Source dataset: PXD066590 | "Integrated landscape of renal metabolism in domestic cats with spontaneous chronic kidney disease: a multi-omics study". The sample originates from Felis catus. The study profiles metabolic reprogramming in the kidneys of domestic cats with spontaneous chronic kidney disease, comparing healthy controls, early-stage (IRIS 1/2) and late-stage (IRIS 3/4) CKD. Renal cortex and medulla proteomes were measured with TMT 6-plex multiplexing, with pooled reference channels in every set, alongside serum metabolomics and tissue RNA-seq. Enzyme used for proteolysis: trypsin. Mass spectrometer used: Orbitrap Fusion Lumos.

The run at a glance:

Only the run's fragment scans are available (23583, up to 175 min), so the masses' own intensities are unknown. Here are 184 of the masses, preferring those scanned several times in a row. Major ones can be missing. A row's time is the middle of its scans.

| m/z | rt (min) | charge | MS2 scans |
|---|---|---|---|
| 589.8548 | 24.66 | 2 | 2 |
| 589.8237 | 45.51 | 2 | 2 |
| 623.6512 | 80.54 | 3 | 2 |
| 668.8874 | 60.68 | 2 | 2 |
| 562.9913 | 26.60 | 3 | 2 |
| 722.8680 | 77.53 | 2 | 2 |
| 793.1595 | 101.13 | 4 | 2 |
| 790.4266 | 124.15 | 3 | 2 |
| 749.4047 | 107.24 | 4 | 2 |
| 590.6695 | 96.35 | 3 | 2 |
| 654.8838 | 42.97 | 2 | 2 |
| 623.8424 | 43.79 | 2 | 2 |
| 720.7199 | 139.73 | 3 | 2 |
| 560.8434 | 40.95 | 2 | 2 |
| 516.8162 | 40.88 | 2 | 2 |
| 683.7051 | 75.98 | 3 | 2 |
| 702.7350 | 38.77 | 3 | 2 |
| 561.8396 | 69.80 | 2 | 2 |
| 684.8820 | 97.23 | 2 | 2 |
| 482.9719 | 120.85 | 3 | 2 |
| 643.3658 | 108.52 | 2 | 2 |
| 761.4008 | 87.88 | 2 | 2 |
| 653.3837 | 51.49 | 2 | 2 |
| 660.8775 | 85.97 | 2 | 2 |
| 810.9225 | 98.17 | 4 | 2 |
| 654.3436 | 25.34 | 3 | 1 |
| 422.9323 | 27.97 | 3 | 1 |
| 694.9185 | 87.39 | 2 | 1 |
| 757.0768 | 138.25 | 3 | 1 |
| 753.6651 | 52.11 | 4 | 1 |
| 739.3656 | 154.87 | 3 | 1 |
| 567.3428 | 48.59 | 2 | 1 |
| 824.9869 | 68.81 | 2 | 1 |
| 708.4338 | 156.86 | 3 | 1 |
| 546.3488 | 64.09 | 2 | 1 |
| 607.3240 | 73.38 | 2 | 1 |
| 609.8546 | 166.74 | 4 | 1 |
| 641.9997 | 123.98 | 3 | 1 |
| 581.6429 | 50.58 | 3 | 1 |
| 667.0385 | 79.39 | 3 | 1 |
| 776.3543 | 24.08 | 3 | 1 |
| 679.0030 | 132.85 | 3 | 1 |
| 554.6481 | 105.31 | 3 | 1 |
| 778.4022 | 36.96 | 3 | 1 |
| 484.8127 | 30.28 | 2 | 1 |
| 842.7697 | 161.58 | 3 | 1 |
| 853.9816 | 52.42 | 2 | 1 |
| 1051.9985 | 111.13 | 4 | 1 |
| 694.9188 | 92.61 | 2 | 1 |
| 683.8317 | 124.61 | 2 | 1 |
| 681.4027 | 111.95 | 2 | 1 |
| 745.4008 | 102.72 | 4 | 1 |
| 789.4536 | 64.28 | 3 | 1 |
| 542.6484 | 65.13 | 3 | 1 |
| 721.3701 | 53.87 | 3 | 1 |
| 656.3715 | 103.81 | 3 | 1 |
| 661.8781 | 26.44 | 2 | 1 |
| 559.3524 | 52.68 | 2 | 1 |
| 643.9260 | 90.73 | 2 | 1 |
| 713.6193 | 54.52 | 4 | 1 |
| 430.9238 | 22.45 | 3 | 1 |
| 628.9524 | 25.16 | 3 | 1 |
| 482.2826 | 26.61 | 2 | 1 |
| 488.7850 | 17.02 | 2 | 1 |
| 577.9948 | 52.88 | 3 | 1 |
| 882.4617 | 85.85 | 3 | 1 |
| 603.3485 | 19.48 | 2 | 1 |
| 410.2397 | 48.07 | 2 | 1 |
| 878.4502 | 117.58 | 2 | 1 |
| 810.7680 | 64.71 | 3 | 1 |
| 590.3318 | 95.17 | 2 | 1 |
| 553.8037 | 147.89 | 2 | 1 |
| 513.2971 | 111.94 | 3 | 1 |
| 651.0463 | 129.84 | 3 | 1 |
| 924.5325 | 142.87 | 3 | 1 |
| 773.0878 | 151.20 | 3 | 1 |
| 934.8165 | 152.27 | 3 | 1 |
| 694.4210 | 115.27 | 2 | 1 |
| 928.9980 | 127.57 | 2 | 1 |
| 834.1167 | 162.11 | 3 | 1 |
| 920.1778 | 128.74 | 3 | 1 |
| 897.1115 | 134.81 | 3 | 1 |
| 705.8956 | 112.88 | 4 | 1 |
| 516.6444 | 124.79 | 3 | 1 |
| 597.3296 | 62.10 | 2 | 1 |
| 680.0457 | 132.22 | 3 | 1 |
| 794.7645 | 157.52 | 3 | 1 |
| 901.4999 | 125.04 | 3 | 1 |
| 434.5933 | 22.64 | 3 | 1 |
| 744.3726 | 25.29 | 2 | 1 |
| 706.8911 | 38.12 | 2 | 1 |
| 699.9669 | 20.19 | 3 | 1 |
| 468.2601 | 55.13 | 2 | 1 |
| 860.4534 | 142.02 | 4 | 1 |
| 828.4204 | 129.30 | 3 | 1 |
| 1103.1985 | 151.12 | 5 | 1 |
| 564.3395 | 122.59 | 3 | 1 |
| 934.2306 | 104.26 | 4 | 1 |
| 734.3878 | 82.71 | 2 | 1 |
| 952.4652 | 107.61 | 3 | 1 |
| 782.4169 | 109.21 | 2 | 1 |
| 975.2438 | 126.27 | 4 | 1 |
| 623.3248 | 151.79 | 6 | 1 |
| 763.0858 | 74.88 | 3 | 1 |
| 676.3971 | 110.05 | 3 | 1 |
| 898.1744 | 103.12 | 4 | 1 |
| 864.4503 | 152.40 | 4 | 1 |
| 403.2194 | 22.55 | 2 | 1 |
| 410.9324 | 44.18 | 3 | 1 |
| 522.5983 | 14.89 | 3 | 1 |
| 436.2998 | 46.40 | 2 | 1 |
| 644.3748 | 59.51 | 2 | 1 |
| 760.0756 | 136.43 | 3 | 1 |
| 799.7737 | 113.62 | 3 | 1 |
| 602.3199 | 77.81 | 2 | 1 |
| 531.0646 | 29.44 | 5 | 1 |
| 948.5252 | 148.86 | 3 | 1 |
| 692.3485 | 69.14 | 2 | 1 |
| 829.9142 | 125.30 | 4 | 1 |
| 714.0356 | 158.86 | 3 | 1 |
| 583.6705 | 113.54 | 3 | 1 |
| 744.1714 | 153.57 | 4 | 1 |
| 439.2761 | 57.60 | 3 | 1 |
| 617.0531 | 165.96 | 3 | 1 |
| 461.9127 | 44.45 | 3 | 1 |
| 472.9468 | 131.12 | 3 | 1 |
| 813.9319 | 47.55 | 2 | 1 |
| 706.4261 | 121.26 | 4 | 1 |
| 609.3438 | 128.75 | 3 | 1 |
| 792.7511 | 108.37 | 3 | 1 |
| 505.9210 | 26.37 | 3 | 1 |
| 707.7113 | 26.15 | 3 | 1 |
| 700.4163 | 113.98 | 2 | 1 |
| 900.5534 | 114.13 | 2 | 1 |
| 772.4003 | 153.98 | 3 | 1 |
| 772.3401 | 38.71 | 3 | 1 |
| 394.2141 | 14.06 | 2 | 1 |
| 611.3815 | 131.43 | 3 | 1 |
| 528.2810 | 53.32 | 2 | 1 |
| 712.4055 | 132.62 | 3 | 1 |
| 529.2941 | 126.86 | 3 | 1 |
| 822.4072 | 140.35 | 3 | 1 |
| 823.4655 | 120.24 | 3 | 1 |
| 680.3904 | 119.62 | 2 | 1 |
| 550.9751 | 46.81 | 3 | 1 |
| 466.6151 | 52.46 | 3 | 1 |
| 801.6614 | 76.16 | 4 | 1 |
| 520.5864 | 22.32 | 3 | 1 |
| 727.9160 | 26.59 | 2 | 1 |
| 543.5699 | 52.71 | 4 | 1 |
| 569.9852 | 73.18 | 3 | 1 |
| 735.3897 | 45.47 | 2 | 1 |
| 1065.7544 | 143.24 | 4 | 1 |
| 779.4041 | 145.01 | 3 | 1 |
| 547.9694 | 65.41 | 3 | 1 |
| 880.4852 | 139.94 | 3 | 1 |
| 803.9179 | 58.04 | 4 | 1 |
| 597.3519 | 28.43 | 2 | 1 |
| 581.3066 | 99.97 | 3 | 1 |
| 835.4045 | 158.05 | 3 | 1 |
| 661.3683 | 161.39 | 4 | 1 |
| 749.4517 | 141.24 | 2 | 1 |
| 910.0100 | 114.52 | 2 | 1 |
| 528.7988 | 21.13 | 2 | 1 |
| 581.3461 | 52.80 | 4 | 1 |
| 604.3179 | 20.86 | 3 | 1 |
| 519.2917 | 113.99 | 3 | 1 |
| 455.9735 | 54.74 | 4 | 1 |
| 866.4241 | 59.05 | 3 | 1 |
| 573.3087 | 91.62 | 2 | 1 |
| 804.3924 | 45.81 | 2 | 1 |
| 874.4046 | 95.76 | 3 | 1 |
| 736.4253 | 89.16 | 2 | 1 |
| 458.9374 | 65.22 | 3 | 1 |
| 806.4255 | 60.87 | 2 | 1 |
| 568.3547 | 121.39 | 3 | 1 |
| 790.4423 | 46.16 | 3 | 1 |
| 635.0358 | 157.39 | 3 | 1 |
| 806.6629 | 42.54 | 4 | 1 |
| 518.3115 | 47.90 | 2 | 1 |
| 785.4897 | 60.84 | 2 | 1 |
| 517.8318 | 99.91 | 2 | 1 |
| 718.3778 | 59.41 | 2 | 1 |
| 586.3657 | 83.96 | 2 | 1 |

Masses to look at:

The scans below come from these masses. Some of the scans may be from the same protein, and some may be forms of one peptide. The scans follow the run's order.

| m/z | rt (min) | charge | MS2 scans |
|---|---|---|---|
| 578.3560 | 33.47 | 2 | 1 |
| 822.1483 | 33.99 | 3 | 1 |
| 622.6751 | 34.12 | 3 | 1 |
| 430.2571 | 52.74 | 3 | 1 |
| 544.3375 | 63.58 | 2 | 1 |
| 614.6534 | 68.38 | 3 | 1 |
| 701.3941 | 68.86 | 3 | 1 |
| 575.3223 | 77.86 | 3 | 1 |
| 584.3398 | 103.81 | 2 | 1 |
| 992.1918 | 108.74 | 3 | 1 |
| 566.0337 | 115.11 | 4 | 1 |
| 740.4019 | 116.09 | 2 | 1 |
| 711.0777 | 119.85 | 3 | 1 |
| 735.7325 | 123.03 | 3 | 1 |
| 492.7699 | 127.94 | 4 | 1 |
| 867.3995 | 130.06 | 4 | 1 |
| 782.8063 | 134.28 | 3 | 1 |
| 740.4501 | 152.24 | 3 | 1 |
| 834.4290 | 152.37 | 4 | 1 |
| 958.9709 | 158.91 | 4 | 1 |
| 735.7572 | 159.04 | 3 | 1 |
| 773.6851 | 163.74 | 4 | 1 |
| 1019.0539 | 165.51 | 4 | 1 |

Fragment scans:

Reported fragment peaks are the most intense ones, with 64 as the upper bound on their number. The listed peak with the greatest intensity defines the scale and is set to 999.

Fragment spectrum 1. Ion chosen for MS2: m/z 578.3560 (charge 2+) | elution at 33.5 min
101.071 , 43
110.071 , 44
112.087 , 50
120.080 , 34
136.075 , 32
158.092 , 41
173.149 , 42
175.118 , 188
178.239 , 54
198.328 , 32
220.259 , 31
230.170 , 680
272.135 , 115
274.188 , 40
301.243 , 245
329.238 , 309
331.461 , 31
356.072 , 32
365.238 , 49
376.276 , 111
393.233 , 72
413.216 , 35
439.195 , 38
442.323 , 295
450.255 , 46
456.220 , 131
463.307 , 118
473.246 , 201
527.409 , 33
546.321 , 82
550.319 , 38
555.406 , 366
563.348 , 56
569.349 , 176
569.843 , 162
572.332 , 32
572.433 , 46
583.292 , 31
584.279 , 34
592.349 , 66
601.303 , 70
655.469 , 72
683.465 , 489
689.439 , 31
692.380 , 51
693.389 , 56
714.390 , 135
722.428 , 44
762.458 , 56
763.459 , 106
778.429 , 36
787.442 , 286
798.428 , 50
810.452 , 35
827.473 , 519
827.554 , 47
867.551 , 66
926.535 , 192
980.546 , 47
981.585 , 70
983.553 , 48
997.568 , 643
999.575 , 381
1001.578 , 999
Explained peaks: 175.118 y1 +R, 473.246 y4 +PSN, 601.303 y5 +Q, 714.390 y6 +I, 827.473 y7 +L, 329.238 b1 +(tmt)-V, 442.323 b2 +L, 555.406 b3 +I, 683.465 b4 +Q, 867.551 b6 +PS, 981.585 b7 +N, 158.092 y1-NH3, 272.135 y2-NH3, 456.220 y4-NH3, 583.292 y5-H2O, 584.279 y5-NH3, 810.452 y7-NH3, 301.243 a1, 527.409 a3, 655.469 a4, 569.349 parent-H2O++, 569.843 parent-NH3++, 101.071 immonium Q, 112.087 immonium R-NH3, 230.170 cleaved tag
Suggested sequence: (tmt)-VLIQPSNR 99%
From: Saccharopine dehydrogenase (NAD(+), L-glutamate-forming) (AASS, A0ABI7W0N0)

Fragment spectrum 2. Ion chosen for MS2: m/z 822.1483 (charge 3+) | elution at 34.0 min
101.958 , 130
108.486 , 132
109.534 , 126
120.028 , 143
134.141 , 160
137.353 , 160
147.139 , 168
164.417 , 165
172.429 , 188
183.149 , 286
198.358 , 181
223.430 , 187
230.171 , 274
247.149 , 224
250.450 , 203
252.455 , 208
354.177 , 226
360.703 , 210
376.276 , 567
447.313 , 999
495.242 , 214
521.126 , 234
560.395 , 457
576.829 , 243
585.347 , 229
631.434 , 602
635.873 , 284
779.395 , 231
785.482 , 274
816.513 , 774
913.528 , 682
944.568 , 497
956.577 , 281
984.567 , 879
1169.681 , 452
Explained peaks: 376.276 y1 +K(tmt), 447.313 y2 +A, 560.395 y3 +L, 631.434 y4 +A, 816.513 y6 +GQ, 944.568 y7 +Q, 1169.681 y9 +PQ, 585.347 y9++, 635.873 y10++ +T, 785.482 b5, 913.528 b6 +Q, 984.567 b7 +A, 576.829 y9-NH3++, 956.577 a7, 354.177 PQQ internal, 230.171 cleaved tag
Suggested sequence: LK(tmt)EQGQAPITPQQGQALAK(tmt) 99%
From: Ras homolog family member G (RHOG, A0ABI7ZSG2)

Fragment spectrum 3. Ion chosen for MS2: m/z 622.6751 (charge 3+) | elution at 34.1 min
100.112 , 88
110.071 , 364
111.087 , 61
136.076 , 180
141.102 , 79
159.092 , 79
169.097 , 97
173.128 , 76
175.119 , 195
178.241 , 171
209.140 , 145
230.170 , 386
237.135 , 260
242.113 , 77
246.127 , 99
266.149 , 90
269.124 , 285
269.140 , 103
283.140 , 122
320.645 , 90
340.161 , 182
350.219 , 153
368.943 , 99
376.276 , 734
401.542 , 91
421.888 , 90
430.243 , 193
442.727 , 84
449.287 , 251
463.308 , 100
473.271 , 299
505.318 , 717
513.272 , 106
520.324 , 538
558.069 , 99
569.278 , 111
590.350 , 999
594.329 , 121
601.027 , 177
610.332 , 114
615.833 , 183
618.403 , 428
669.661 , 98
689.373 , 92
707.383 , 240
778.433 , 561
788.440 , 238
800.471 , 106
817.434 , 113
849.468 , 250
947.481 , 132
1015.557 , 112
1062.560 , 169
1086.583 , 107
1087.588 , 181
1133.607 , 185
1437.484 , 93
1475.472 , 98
Explained peaks: 376.276 y1 +K(tmt), 505.318 y2 +E, 618.403 y3 +L, 778.433 y4 +C(cam), 849.468 y5 +A, 237.135 b2 +HV, 350.219 b3 +L, 449.287 b4 +V, 520.324 b5 +A, 788.440 b8 +PGN, 430.243 b9++ +A, 209.140 a2, 141.102 AP-CO internal, 169.097 AP internal, 269.124 PGN internal, 340.161 APGN internal, 110.071 immonium H, 230.170 cleaved tag
Suggested sequence: HVLVAPGNAGTAC(cam)LEK(tmt) 99%
From: Trifunctional purine biosynthetic protein adenosine-3 (GART, A0ABI7YY15)

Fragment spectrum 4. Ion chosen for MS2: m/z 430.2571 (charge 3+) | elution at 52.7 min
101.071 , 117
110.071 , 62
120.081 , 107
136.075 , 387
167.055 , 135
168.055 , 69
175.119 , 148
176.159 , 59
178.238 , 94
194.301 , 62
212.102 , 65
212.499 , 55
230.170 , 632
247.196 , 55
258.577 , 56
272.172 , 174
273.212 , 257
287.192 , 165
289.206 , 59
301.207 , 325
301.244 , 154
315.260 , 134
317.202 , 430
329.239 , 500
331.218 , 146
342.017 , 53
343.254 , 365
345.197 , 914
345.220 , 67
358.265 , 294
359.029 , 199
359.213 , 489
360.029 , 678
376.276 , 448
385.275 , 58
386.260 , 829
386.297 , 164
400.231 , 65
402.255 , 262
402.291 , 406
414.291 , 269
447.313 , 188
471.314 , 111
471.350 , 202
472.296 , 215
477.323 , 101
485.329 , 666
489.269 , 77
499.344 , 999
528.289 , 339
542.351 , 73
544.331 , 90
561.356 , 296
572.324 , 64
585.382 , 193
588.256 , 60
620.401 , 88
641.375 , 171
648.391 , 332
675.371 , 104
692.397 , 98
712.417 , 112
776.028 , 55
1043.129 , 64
Explained peaks: 175.119 y1 +R, 272.172 y2 +P, 400.231 y3 +Q, 528.289 y4 +Q, 641.375 y5 +L, 301.207 b1 +(tmt)-A, 414.291 b2 +I, 485.329 b3 +A, 648.391 b4 +Y, 273.212 a1, 386.297 a2, 620.401 a4, 101.071 immonium Q, 136.075 immonium Y, 230.170 cleaved tag
Suggested sequence: (tmt)-AIAYLQQPR 99%
From: Trifunctional purine biosynthetic protein adenosine-3 (GART, A0ABI7YY15)

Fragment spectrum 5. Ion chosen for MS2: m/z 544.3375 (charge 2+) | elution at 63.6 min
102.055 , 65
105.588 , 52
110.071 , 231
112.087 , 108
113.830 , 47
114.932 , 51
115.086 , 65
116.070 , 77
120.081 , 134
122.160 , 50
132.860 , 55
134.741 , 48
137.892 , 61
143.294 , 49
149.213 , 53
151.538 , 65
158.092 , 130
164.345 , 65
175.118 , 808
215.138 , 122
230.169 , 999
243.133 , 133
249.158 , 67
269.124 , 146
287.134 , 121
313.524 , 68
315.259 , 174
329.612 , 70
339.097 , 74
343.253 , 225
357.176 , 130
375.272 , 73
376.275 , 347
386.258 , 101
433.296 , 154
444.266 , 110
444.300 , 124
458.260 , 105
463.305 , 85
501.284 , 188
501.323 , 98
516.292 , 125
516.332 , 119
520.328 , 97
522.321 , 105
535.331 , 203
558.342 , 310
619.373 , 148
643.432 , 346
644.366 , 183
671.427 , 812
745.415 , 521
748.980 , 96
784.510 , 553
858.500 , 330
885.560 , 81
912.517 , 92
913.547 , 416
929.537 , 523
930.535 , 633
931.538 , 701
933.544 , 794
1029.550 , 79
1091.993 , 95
Explained peaks: 175.118 y1 +R, 644.366 y6, 745.415 y7 +T, 343.253 b1 +(tmt)-L, 444.300 b2 +T, 501.323 b3 +G, 558.342 b4 +G, 671.427 b5 +L, 784.510 b6 +L, 913.547 b7 +E, 158.092 y1-NH3, 287.134 y2-NH3, 315.259 a1, 643.432 a5, 885.560 a7, 535.331 parent-H2O++, 102.055 immonium E, 112.087 immonium R-NH3, 230.169 cleaved tag
Suggested sequence: (tmt)-LTGGLLER 99%
From: Ankyrin 3 (ANK3, A0ABI7YNX8)

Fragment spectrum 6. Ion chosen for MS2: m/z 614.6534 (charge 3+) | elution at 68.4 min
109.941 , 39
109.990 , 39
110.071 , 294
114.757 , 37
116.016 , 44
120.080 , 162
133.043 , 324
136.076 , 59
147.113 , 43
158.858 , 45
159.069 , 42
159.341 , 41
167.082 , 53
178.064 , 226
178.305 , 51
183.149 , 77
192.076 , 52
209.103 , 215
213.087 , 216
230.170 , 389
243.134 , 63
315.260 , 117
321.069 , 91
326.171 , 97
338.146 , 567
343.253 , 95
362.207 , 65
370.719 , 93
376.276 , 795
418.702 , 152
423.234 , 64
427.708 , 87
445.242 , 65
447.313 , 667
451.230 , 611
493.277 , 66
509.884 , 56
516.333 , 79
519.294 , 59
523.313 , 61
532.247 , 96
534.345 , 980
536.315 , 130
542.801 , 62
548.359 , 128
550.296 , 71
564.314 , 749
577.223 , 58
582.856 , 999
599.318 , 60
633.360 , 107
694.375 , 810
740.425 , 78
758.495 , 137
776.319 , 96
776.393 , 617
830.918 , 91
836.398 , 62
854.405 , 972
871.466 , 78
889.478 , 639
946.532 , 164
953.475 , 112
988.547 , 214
Explained peaks: 376.276 y1 +K(tmt), 447.313 y2 +A, 534.345 y3 +S, 694.375 y4 +C(cam), 854.405 y5 +C(cam), 427.708 y5++, 953.475 y6 +V, 209.103 b2 +AH, 338.146 b3 +E, 451.230 b4 +I, 564.314 b5 +L, 776.393 b7 +PD, 889.478 b8 +L, 445.242 b8++, 988.547 b9 +V, 516.333 y3-H2O, 836.398 y5-H2O, 418.702 y5-H2O++, 871.466 b8-H2O, 423.234 a4, 536.315 a5, 213.087 PD internal, 243.134 EI internal, 321.069 C(cam)C(cam) internal, 326.171 LPD internal, 493.277 HEIL internal, 110.071 immonium H, 133.043 immonium C(cam), 230.170 cleaved tag
Suggested sequence: AHEILPDLVC(cam)C(cam)SAK(tmt) 99%
From: T-complex protein 1 subunit theta (CCT8, A0ABI7Y1X6)

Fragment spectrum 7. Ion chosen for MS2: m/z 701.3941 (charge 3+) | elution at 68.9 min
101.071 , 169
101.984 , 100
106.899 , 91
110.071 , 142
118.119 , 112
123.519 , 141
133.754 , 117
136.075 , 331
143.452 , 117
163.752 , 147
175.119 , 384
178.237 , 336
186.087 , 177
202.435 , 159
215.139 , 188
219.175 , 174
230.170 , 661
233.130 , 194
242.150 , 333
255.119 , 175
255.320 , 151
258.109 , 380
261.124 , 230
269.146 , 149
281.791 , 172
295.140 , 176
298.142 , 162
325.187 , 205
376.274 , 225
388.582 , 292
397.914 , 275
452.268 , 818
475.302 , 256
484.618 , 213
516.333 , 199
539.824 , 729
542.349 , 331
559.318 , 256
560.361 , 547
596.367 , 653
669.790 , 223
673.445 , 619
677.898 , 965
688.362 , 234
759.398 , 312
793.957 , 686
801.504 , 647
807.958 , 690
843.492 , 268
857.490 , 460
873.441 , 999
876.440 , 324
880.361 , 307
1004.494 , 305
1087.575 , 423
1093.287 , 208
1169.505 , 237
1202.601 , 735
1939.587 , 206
Explained peaks: 175.119 y1 +R, 559.318 y5, 688.362 y6 +E, 759.398 y7 +A, 873.441 y8 +N, 1087.575 y10 +TL, 1202.601 y11 +D, 560.361 b3 +K(tmt)TT, 673.445 b4 +L, 801.504 b5 +Q, 542.349 b3-H2O, 101.071 immonium Q, 230.170 cleaved tag
Suggested sequence: K(tmt)TTLQVDTLNAELAAER 95%
From: Myosin heavy chain 10 (MYH10, A0ABI7YZ31)

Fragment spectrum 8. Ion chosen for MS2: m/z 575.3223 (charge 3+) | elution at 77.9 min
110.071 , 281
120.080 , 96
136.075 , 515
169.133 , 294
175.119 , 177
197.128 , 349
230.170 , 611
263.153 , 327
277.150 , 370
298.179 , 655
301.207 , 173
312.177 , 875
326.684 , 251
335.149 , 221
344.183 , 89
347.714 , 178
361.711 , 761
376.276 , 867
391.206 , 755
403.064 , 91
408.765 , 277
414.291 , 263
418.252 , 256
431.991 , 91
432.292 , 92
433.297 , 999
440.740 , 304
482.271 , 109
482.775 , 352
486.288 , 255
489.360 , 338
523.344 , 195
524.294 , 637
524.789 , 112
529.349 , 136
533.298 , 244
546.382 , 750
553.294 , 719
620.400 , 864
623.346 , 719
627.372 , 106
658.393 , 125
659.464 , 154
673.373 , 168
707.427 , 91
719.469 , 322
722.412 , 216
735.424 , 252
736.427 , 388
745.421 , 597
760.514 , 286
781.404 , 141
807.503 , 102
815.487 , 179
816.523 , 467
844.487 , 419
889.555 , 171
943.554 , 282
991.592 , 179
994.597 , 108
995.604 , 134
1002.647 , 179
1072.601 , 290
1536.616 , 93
Explained peaks: 175.119 y1 +R, 529.349 y4 +LLQ, 658.393 y5 +E, 745.421 y6 +S, 844.487 y7 +V, 943.554 y8 +V, 1072.601 y9 +E, 553.294 b3 +(tmt)-EGH, 277.150 b3++, 326.684 b4++ +V, 781.404 b5 +E, 391.206 b5++, 440.740 b6++ +V, 524.789 b8-H2O++, 110.071 immonium H, 230.170 cleaved tag
Suggested sequence: (tmt)-EGHVEVVSELLQR 99%
From: Ankyrin 3 (ANK3, A0ABI7YNX8)
Probable second peptide in the scan: (tmt)-QQHVIETLIGK(tmt), charge 3, m/z 575.35; its peaks: 376.276 y1, 433.297 y2, 486.288 b2, 546.382 y3, 623.346 b3, 659.464 y4, 722.412 b4, 760.514 y5, 889.555 y6, 1002.647 y7

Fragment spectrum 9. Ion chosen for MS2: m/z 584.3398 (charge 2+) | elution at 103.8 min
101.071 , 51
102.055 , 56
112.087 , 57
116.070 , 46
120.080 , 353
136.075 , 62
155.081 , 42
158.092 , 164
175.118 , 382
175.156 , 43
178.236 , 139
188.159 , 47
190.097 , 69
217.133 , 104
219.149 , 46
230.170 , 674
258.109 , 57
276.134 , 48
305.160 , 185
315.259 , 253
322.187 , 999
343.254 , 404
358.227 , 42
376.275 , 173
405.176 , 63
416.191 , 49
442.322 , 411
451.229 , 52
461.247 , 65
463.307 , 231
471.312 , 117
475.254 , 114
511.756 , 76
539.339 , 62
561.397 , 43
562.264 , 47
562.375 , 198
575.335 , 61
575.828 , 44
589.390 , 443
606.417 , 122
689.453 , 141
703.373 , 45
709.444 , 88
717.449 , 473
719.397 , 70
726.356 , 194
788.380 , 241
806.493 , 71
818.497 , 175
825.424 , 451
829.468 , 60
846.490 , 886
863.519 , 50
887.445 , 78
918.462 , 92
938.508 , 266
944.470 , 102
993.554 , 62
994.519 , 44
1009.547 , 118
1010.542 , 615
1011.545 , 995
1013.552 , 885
Explained peaks: 175.118 y1 +R, 322.187 y2 +F, 451.229 y3 +E, 726.356 y5 +FQ, 825.424 y6 +V, 343.254 b1 +(tmt)-I, 442.322 b2 +V, 589.390 b3 +F, 717.449 b4 +Q, 846.490 b5 +E, 993.554 b6 +F, 158.092 y1-NH3, 305.160 y2-NH3, 562.264 y4-NH3, 829.468 b5-NH3, 315.259 a1, 561.397 a3, 689.453 a4, 818.497 a5, 575.335 parent-H2O++, 575.828 parent-NH3++, 258.109 QE internal, 276.134 FQ internal, 405.176 FQE internal, 101.071 immonium Q, 102.055 immonium E, 112.087 immonium R-NH3, 120.080 immonium F, 230.170 cleaved tag
Suggested sequence: (tmt)-IVFQEFR 99%
From: Myosin heavy chain 10 (MYH10, A0ABI7YZ31)

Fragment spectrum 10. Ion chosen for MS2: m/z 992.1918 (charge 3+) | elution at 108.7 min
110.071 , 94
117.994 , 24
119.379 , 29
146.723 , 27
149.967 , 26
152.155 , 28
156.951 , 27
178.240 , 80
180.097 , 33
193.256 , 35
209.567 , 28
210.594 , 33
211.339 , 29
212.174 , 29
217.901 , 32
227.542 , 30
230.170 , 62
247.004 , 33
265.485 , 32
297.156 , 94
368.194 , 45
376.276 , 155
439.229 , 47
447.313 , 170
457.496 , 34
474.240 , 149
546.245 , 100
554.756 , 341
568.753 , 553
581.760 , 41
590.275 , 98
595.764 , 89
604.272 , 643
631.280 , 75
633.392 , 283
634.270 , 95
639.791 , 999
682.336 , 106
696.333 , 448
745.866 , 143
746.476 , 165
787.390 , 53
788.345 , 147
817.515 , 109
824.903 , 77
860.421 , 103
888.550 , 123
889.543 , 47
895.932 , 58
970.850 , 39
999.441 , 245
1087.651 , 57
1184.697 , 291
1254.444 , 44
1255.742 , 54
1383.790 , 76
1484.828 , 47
Explained peaks: 376.276 y1 +K(tmt), 447.313 y2 +A, 633.392 y3 +W, 746.476 y4 +L, 817.515 y5 +A, 888.550 y6 +A, 1087.651 y8 +AQ, 1184.697 y9 +P, 1255.742 y10 +A, 1383.790 y12 +GA, 474.240 b2 +(tmt)-ED, 634.270 b3 +C(cam), 788.345 b5 +PG, 999.441 b7 +PN, 568.753 b8++ +H, 604.272 b9++ +A, 639.791 b10++ +A, 696.333 b11++ +L, 745.866 b12++ +V, 824.903 b14++ +TG, 860.421 b15++ +A, 895.932 b16++ +A, 595.764 b9-NH3++, 631.280 b10-NH3++, 787.390 b13-H2O++, 297.156 PAQ internal, 368.194 APAQ internal, 439.229 PAQAA internal, 110.071 immonium H, 230.170 cleaved tag
Suggested sequence: (tmt)-EDC(cam)PGPNHAALVTGAAPAQAALWAK(tmt) 99%
From: Nicotinate-nucleotide pyrophosphorylase [carboxylating] (QPRT, A0ABI8AAB2)

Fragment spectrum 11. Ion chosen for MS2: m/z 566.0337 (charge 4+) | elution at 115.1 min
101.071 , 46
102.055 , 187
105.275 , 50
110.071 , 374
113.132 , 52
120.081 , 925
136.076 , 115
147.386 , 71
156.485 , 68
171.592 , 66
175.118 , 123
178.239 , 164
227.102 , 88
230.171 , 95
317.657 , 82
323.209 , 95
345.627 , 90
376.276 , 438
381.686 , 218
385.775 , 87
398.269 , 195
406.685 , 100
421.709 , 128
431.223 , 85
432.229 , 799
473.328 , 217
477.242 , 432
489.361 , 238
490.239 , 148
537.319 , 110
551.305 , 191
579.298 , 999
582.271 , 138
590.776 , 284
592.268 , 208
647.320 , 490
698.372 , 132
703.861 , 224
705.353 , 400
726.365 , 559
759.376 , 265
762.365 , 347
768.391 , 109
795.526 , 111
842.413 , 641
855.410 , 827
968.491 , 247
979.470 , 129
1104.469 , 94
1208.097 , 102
Explained peaks: 175.118 y1 +R, 477.242 y4 +SQS, 592.268 y5 +D, 705.353 y6 +L, 842.413 y7 +H, 421.709 y7++, 979.470 y8 +H, 490.239 y8++, 590.776 y10++ +SN, 647.320 y11++ +L, 703.861 y12++ +L, 432.229 b2 +(tmt)-SD, 579.298 b3 +F, 726.365 b4 +F, 855.410 b5 +E, 968.491 b6 +L, 759.376 y13-H2O++, 551.305 a3, 698.372 a4, 101.071 immonium Q, 102.055 immonium E, 110.071 immonium H, 120.081 immonium F, 230.171 cleaved tag
Suggested sequence: (tmt)-SDFFELLSNHHLDSQSR 99%
From: Transcription elongation regulator 1 (TCERG1, A0ABI7YSV4)

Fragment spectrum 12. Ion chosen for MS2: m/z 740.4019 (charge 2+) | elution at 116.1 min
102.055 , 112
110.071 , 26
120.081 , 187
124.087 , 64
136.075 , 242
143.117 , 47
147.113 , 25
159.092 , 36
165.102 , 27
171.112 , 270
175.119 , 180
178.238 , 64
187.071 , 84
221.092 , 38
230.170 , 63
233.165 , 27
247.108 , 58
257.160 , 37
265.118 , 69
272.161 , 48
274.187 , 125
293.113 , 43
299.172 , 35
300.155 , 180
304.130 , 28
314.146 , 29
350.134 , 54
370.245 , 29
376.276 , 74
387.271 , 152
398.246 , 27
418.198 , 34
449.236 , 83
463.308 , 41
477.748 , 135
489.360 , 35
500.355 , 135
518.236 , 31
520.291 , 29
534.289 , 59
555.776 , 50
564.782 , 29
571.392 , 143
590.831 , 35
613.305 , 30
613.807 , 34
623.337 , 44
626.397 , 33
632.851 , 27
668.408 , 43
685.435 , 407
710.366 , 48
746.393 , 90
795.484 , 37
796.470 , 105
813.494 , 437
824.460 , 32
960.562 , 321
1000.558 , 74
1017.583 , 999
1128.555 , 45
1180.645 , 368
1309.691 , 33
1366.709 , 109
Explained peaks: nothing assigned
Suggested sequence: no peptide assigned

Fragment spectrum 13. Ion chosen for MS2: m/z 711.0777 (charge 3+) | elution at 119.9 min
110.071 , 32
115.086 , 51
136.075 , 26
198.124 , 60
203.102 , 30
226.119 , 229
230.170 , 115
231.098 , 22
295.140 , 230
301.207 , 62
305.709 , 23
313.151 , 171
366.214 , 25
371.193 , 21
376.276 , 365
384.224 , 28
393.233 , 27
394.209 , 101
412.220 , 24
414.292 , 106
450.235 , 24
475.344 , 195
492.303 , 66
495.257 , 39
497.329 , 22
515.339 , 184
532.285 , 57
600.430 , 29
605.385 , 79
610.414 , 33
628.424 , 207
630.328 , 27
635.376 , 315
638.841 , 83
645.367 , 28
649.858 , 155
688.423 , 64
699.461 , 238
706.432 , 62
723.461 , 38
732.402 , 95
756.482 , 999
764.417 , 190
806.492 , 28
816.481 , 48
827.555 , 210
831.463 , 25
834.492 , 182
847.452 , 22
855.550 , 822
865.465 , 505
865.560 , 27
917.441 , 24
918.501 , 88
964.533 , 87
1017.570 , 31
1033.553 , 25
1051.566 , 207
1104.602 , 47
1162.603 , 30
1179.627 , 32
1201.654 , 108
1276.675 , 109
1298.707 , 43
Explained peaks: 376.276 y1 +K(tmt), 475.344 y2 +V, 635.376 y3 +C(cam), 764.417 y4 +E, 865.465 y5 +T, 964.533 y6 +V, 1051.566 y7 +S, 1179.627 y8 +Q, 1276.675 y9 +P, 638.841 y9++, 301.207 b1 +(tmt)-A, 414.292 b2 +I, 515.339 b3 +T, 628.424 b4 +I, 699.461 b5 +A, 756.482 b6 +G, 855.550 b7 +V, 847.452 y5-H2O, 1033.553 y7-H2O, 1162.603 y8-NH3, 630.328 y9-NH3++, 497.329 b3-H2O, 610.414 b4-H2O, 600.430 a4, 827.555 a7, 198.124 PQ-CO internal, 203.102 TE-CO internal, 226.119 PQ internal, 231.098 TE internal, 295.140 PQS-H2O internal, 313.151 PQS internal, 412.220 VPQS internal, 230.170 cleaved tag
Suggested sequence: (tmt)-AITIAGVPQSVTEC(cam)VK(tmt) 99%
From: K Homology domain-containing protein (PCBP1, A0ABI7ZIM8)

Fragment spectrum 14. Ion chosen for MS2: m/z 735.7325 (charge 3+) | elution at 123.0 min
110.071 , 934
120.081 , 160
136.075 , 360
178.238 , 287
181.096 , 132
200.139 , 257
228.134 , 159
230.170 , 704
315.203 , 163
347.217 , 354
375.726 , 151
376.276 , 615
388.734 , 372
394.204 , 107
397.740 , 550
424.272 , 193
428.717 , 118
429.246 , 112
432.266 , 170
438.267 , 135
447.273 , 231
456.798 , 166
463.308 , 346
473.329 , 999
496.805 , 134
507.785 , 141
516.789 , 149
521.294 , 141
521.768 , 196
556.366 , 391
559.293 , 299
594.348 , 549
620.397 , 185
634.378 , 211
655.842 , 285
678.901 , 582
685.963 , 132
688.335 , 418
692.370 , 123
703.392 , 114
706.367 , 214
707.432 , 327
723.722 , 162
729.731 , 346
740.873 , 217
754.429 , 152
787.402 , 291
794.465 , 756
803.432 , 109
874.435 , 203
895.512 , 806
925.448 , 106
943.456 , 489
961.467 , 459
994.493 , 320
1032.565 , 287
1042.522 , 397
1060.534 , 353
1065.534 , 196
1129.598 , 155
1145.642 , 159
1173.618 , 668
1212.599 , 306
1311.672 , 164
Explained peaks: 376.276 y1 +K(tmt), 463.308 y2 +S, 594.348 y3 +M, 707.432 y4 +I, 794.465 y5 +S, 397.740 y5++, 895.512 y6 +T, 1032.565 y7 +H, 516.789 y7++, 559.293 b3 +(tmt)-DVD, 688.335 b4 +E, 787.402 b5 +V, 874.435 b6 +S, 961.467 b7 +S, 1060.534 b8 +V, 1173.618 b9 +L, 655.842 b10++ +H, 706.367 b11++ +T, 388.734 y5-H2O++, 507.785 y7-H2O++, 943.456 b7-H2O, 1042.522 b8-H2O, 740.873 b12-H2O++, 729.731 parent-H2O+++, 110.071 immonium H, 230.170 cleaved tag
Suggested sequence: (tmt)-DVDEVSSVLHTSIMSK(tmt) 99%
From: T-complex protein 1 subunit theta (CCT8, A0ABI7Y1X6)

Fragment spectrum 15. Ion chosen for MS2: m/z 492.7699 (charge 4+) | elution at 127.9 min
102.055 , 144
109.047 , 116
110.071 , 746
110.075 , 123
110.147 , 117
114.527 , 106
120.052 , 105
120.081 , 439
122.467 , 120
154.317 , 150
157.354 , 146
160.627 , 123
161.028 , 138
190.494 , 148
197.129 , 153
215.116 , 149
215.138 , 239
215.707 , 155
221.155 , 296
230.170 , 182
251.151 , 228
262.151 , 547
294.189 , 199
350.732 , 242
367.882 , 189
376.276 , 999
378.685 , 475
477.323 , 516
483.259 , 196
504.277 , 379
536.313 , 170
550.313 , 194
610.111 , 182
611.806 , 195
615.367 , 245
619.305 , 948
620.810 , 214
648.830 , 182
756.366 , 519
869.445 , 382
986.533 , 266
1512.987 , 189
Explained peaks: 262.151 y2 +SR, 504.277 y4 +LE, 619.305 y5 +D, 756.366 y6 +H, 378.685 y6++, 869.445 y7 +L, 620.810 y10++ +EEI, 615.367 b3 +K(tmt)QE, 986.533 b6 +LEE, 550.313 b7++ +I, 483.259 y8-NH3++, 611.806 y10-H2O++, 251.151 LH internal, 102.055 immonium E, 110.071 immonium H, 230.170 cleaved tag
Suggested sequence: K(tmt)QELEEILHDLESR 70%; (tmt)-KQELEEILHDLESR 25%
From: Myosin heavy chain 10 (MYH10, A0ABI7YZ31)

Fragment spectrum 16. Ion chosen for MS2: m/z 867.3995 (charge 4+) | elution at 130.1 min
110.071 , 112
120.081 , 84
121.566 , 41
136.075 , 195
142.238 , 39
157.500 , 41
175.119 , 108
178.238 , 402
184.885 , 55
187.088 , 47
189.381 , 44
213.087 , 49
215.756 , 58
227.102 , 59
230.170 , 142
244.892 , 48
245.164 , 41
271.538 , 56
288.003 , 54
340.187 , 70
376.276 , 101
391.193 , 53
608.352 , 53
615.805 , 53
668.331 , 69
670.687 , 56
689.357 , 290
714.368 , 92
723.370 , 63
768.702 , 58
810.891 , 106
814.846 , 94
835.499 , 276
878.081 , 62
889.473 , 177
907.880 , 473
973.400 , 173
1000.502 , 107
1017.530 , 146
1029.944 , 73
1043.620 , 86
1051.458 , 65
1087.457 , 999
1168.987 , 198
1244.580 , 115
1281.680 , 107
Explained peaks: 175.119 y1 +R, 391.193 y3 +SE, 689.357 y6 +GQI, 889.473 y8 +SL, 1017.530 y9 +Q, 814.846 b14++, 907.880 b16++ +AD, 973.400 b17++ +M, 1029.944 b18++ +L, 1087.457 b19++ +D, 1168.987 b20++ +Y, 1000.502 y9-NH3, 213.087 PD internal, 136.075 immonium Y
Suggested sequence: TRPGC(cam)EQEAAC(cam)RPDADMLDYLQSLGQISER 90%
From: Protein FAM151A (FAM151A, A0ABI7YS76)

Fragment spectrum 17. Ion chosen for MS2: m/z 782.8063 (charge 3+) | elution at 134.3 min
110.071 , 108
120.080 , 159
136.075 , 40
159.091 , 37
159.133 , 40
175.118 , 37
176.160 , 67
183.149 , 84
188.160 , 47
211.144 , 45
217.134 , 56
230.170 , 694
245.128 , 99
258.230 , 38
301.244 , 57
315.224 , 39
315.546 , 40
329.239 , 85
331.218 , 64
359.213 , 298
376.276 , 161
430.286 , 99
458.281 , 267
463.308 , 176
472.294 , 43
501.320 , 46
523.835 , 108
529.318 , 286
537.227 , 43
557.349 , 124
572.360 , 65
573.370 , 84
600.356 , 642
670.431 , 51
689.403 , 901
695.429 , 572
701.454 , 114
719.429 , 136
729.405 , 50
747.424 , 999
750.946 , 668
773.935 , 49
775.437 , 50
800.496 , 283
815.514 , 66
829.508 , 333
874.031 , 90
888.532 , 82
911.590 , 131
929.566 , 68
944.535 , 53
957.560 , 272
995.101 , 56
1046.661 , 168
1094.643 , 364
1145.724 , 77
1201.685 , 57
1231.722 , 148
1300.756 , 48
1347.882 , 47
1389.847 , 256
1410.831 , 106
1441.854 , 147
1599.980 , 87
Explained peaks: 376.276 y1 +K(tmt), 463.308 y2 +S, 689.403 y4 +PE, 1046.661 y5 +K(tmt), 523.835 y5++, 1145.724 y6 +V, 573.370 y6++, 1389.847 y8 +PF, 695.429 y8++, 1599.980 y10 +PL, 800.496 y10++, 874.031 y11++ +F, 359.213 b1 +(tmt)-E, 458.281 b2 +V, 529.318 b3 +A, 600.356 b4 +A, 747.424 b5 +F, 957.560 b7 +PL, 1201.685 b9 +PF, 1300.756 b10 +V, 829.508 b11++ +K(tmt), 331.218 a1, 430.286 a2, 501.320 a3, 572.360 a4, 719.429 a5, 929.566 a7, 183.149 PL-CO internal, 211.144 PL internal, 217.134 FP-CO internal, 245.128 FP internal, 701.454 PFVK(tmt) internal, 911.590 PLPFVK(tmt) internal, 120.080 immonium F, 230.170 cleaved tag
Suggested sequence: (tmt)-EVAAFPLPFVK(tmt)PESK(tmt) 99%
From: Glycine cleavage system P protein (GLDC, A0ABI7X759)

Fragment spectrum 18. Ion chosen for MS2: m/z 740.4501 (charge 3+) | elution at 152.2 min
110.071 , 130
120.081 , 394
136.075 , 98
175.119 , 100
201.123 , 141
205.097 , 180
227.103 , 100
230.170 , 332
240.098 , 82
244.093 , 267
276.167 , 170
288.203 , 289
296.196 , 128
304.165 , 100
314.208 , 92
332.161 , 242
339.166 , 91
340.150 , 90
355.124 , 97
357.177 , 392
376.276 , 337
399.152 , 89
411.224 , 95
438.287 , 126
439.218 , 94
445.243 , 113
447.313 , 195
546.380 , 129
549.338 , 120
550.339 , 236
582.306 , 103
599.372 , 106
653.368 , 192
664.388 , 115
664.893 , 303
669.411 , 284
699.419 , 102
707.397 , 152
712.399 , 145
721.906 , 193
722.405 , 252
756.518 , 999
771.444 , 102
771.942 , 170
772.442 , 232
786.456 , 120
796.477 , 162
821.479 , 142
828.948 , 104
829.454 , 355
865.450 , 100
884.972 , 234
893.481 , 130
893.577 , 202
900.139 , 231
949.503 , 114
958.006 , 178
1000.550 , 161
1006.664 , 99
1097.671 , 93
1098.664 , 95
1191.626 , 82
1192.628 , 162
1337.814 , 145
Explained peaks: 376.276 y1 +K(tmt), 447.313 y2 +A, 546.380 y3 +V, 756.518 y5 +PL, 893.577 y6 +H, 1006.664 y7 +L, 1337.814 y10 +PYA, 669.411 y10++, 244.093 b2 +QD, 357.177 b3 +L, 339.166 b3-H2O, 340.150 b3-NH3, 439.218 b4-NH3, 771.942 b14-H2O++, 296.196 ISL-H2O internal, 314.208 ISL internal, 332.161 PYA internal, 445.243 LPYA internal, 582.306 PYALH internal, 110.071 immonium H, 136.075 immonium Y, 230.170 cleaved tag, 772.442 b14-H2O++ isotope
Suggested sequence: QDLVISLLPYALHPLVAK(tmt) 99%
From: Saccharopine dehydrogenase (NAD(+), L-glutamate-forming) (AASS, A0ABI7W0N0)

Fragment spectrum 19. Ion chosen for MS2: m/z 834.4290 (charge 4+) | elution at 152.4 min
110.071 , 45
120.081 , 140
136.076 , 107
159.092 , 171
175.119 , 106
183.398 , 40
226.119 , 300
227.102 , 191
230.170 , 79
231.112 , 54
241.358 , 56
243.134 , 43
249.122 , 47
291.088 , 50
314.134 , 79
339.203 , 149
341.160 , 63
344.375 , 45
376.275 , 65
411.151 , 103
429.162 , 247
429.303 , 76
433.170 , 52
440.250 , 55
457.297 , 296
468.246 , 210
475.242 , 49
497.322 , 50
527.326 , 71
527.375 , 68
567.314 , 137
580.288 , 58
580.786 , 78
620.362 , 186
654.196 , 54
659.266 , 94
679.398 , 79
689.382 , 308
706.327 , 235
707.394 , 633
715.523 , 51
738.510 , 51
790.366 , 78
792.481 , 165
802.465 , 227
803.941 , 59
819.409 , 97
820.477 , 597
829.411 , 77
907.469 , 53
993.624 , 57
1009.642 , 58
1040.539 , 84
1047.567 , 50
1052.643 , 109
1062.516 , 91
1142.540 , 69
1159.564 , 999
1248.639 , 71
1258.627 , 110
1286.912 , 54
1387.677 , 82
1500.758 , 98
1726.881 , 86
Explained peaks: 175.119 y1 +R, 475.242 y3 +HY, 706.327 y6 +SSG, 819.409 y7 +L, 1062.516 y9 +GW, 1159.564 y10 +P, 580.288 y10++, 1258.627 y11 +V, 1387.677 y12 +E, 1500.758 y13 +L, 457.297 b3 +(tmt)-AGV, 620.362 b4 +Y, 707.394 b5 +S, 820.477 b6 +L, 1248.639 b10, 1142.540 y10-NH3, 689.382 b5-H2O, 802.465 b6-H2O, 429.303 a3, 679.398 a5, 792.481 a6, 226.119 PQ internal, 227.102 PE internal, 231.112 FT-H2O internal, 243.134 LE internal, 249.122 FT internal, 314.134 PES internal, 339.203 LPQ internal, 341.160 PGW internal, 429.162 PESD internal, 440.250 TLPQ internal, 468.246 PQLE internal, 567.314 PQLEV internal, 110.071 immonium H, 120.081 immonium F, 136.076 immonium Y, 159.092 immonium W, 230.170 cleaved tag, 580.786 y10++ isotope
Suggested sequence: (tmt)-AGVYSLPESDFTLPQLEVPGWLSSGHYR 99%
From: MD-2-related lipid-recognition domain-containing protein (GM2A, A0ABI7ZVF6)

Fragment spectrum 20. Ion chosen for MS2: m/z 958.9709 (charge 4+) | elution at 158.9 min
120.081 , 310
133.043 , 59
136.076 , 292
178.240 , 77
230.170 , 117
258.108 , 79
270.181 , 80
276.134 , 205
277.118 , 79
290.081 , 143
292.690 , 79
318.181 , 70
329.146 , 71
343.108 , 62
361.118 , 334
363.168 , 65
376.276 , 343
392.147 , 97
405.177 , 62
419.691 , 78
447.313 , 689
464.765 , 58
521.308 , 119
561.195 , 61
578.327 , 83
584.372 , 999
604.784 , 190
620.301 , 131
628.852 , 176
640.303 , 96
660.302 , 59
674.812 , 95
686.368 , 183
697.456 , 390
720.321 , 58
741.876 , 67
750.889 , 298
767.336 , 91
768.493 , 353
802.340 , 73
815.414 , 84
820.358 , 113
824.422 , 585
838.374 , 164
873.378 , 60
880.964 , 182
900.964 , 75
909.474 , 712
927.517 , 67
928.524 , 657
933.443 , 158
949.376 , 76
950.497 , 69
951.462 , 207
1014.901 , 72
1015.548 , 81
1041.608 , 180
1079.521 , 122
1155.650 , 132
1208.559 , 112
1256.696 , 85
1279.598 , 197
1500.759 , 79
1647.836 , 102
Explained peaks: 376.276 y1 +K(tmt), 447.313 y2 +A, 133.043 immonium C(cam), 136.076 immonium Y, 230.170 cleaved tag
Suggested sequence: (tmt)-HC(cam)TQK(tmt)YLC(cam)NAAEGHRM(ox)LAMSYTC(cam)QAK(tmt) 25%; (tmt)-NGIIRDAGSSNDAFEPDEDVEDPEDLDIPTK(tmt) selected as M+1 10%

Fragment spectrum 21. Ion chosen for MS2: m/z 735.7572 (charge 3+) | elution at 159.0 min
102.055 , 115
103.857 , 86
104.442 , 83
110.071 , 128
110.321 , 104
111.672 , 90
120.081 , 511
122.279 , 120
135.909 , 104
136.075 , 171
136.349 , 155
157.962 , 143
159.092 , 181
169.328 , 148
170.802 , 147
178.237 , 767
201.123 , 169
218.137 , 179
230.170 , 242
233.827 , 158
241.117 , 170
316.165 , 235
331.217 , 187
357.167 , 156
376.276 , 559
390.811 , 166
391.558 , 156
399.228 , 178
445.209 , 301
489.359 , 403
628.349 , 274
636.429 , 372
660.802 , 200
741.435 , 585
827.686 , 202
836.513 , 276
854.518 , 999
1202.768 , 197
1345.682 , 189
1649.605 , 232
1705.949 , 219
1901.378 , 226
Explained peaks: 376.276 y1 +K(tmt), 489.359 y2 +L, 636.429 y3 +F, 836.513 y5 +EA, 331.217 b1 +(tmt)-T, 628.349 b4 +PEA, 741.435 b5 +L, 854.518 b6 +L, 316.165 PFA internal, 445.209 PFAE internal, 102.055 immonium E, 120.081 immonium F, 230.170 cleaved tag
Suggested sequence: (tmt)-TPEALLPFAEAEAFLK(tmt) 99%
From: MAP7 domain containing 1 (MAP7D1, A0ABI7YBN2)

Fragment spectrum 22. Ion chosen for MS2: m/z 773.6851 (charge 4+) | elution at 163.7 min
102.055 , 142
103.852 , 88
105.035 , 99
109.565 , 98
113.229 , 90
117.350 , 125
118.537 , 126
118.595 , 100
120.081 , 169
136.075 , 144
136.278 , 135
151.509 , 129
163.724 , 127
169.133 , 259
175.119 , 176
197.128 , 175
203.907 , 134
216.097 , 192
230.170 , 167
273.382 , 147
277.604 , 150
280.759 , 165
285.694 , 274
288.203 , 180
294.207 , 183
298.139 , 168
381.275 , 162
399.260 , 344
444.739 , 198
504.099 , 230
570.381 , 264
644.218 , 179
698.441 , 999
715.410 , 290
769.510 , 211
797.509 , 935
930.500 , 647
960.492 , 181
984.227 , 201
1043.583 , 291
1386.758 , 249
Explained peaks: 175.119 y1 +R, 288.203 y2 +L, 715.410 y6, 930.500 y8 +SQ, 1043.583 y9 +L, 1386.758 y12 +ETL, 570.381 b3 +(tmt)-LLN, 698.441 b4 +Q, 797.509 b5 +V, 769.510 a5, 169.133 PV-CO internal, 197.128 PV internal, 216.097 SQ internal, 298.139 EPA internal, 102.055 immonium E, 230.170 cleaved tag
Suggested sequence: (tmt)-LLNQVLGSEPAPVSAETLLSQAVEQLR 90%
From: PH domain-containing protein (PLEKHO2, A0ABI7ZH29)

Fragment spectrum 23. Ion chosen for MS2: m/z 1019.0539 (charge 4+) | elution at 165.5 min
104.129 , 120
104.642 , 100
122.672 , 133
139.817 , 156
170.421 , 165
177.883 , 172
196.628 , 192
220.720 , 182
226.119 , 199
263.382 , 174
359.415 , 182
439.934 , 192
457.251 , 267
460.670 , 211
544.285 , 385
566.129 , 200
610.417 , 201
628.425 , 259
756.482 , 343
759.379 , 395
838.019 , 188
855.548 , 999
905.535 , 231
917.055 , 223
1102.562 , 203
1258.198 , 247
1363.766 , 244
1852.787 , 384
Explained peaks: 457.251 y4, 544.285 y5 +S, 759.379 y7 +SQ, 1102.562 y10 +ETL, 628.425 b4, 756.482 b6 +AG, 855.548 b7 +V, 1363.766 b21++, 610.417 b4-H2O, 226.119 PQ internal
Suggested sequence: (tmt)-AITIAGVPQSVTEC(cam)VK(tmt)QIC(cam)LVMLETLSQSPQGR selected as M+1 75%; (tmt)-AITIAGVPQSVTEC(cam)VK(tmt)Q(deam)IC(cam)LVMLETLSQSPQGR 5%; (tmt)-AITIAGVPQ(deam)SVTEC(cam)VK(tmt)QIC(cam)LVMLETLSQSPQGR 5%
From: K Homology domain-containing protein (PCBP1, A0ABI7ZIM8)

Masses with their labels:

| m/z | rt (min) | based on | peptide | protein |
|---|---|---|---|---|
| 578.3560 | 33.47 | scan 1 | (tmt)-VLIQPSNR | AASS |
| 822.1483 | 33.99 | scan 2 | LK(tmt)EQGQAPITPQQGQALAK(tmt) | RHOG |
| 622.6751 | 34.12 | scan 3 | HVLVAPGNAGTAC(cam)LEK(tmt) | GART |
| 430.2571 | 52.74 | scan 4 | (tmt)-AIAYLQQPR | GART |
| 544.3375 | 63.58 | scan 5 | (tmt)-LTGGLLER | ANK3 |
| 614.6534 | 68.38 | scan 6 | AHEILPDLVC(cam)C(cam)SAK(tmt) | CCT8 |
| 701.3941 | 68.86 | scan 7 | K(tmt)TTLQVDTLNAELAAER | MYH10 |
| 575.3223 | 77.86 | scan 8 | (tmt)-EGHVEVVSELLQR | ANK3 |
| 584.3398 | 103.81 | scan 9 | (tmt)-IVFQEFR | MYH10 |
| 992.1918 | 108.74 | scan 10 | (tmt)-EDC(cam)PGPNHAALVTGAAPAQAALWAK(tmt) | QPRT |
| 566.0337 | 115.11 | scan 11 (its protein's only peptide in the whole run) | (tmt)-SDFFELLSNHHLDSQSR | TCERG1 (rests on one peptide) |
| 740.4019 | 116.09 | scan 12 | unassigned | - |
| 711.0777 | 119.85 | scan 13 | (tmt)-AITIAGVPQSVTEC(cam)VK(tmt) | PCBP1 |
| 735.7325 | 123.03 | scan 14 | (tmt)-DVDEVSSVLHTSIMSK(tmt) | CCT8 |
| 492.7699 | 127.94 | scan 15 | K(tmt)QELEEILHDLESR (site uncertain) | MYH10 |
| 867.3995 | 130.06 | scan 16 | TRPGC(cam)EQEAAC(cam)RPDADMLDYLQSLGQISER | FAM151A |
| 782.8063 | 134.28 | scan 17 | (tmt)-EVAAFPLPFVK(tmt)PESK(tmt) | GLDC |
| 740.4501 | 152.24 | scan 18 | QDLVISLLPYALHPLVAK(tmt) | AASS |
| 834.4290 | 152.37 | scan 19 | (tmt)-AGVYSLPESDFTLPQLEVPGWLSSGHYR | GM2A |
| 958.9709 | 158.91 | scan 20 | (tmt)-HC(cam)TQK(tmt)YLC(cam)NAAEGHRM(ox)LAMSYTC(cam)QAK(tmt) (only a guess) | - |
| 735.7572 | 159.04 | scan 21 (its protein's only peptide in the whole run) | (tmt)-TPEALLPFAEAEAFLK(tmt) | MAP7D1 (rests on one peptide) |
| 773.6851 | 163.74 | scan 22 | (tmt)-LLNQVLGSEPAPVSAETLLSQAVEQLR | PLEKHO2 |
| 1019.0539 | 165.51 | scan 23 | (tmt)-AITIAGVPQSVTEC(cam)VK(tmt)QIC(cam)LVMLETLSQSPQGR selected as M+1 (uncertain) | PCBP1 |

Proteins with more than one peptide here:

- Scans 1 and 18: 2 peptides of Saccharopine dehydrogenase (NAD(+), L-glutamate-forming) (AASS, A0ABI7W0N0). These scans cover residues 130-137 and 620-637 of its 999 residues.
- Scans 3 and 4: 2 peptides of Trifunctional purine biosynthetic protein adenosine-3 (GART, A0ABI7YY15). These scans cover residues 29-44 and 425-433 of its 1009 residues.
- Scans 5 and 8: 2 peptides of Ankyrin 3 (ANK3, A0ABI7YNX8). These scans cover residues 67-79 and 1689-1696 of its 1849 residues.
- Scans 6 and 14: 2 peptides of T-complex protein 1 subunit theta (CCT8, A0ABI7Y1X6). These scans cover residues 139-152 and 156-171 of its 575 residues.
- Scans 7, 9 and 15: 3 peptides of Myosin heavy chain 10 (MYH10, A0ABI7YZ31). These scans cover residues 759-765, 957-970 and 1801-1817 of its 2016 residues.
- Scans 13 and 23: 2 peptides of K Homology domain-containing protein (PCBP1, A0ABI7ZIM8). These scans cover residues 145-177 of its 356 residues.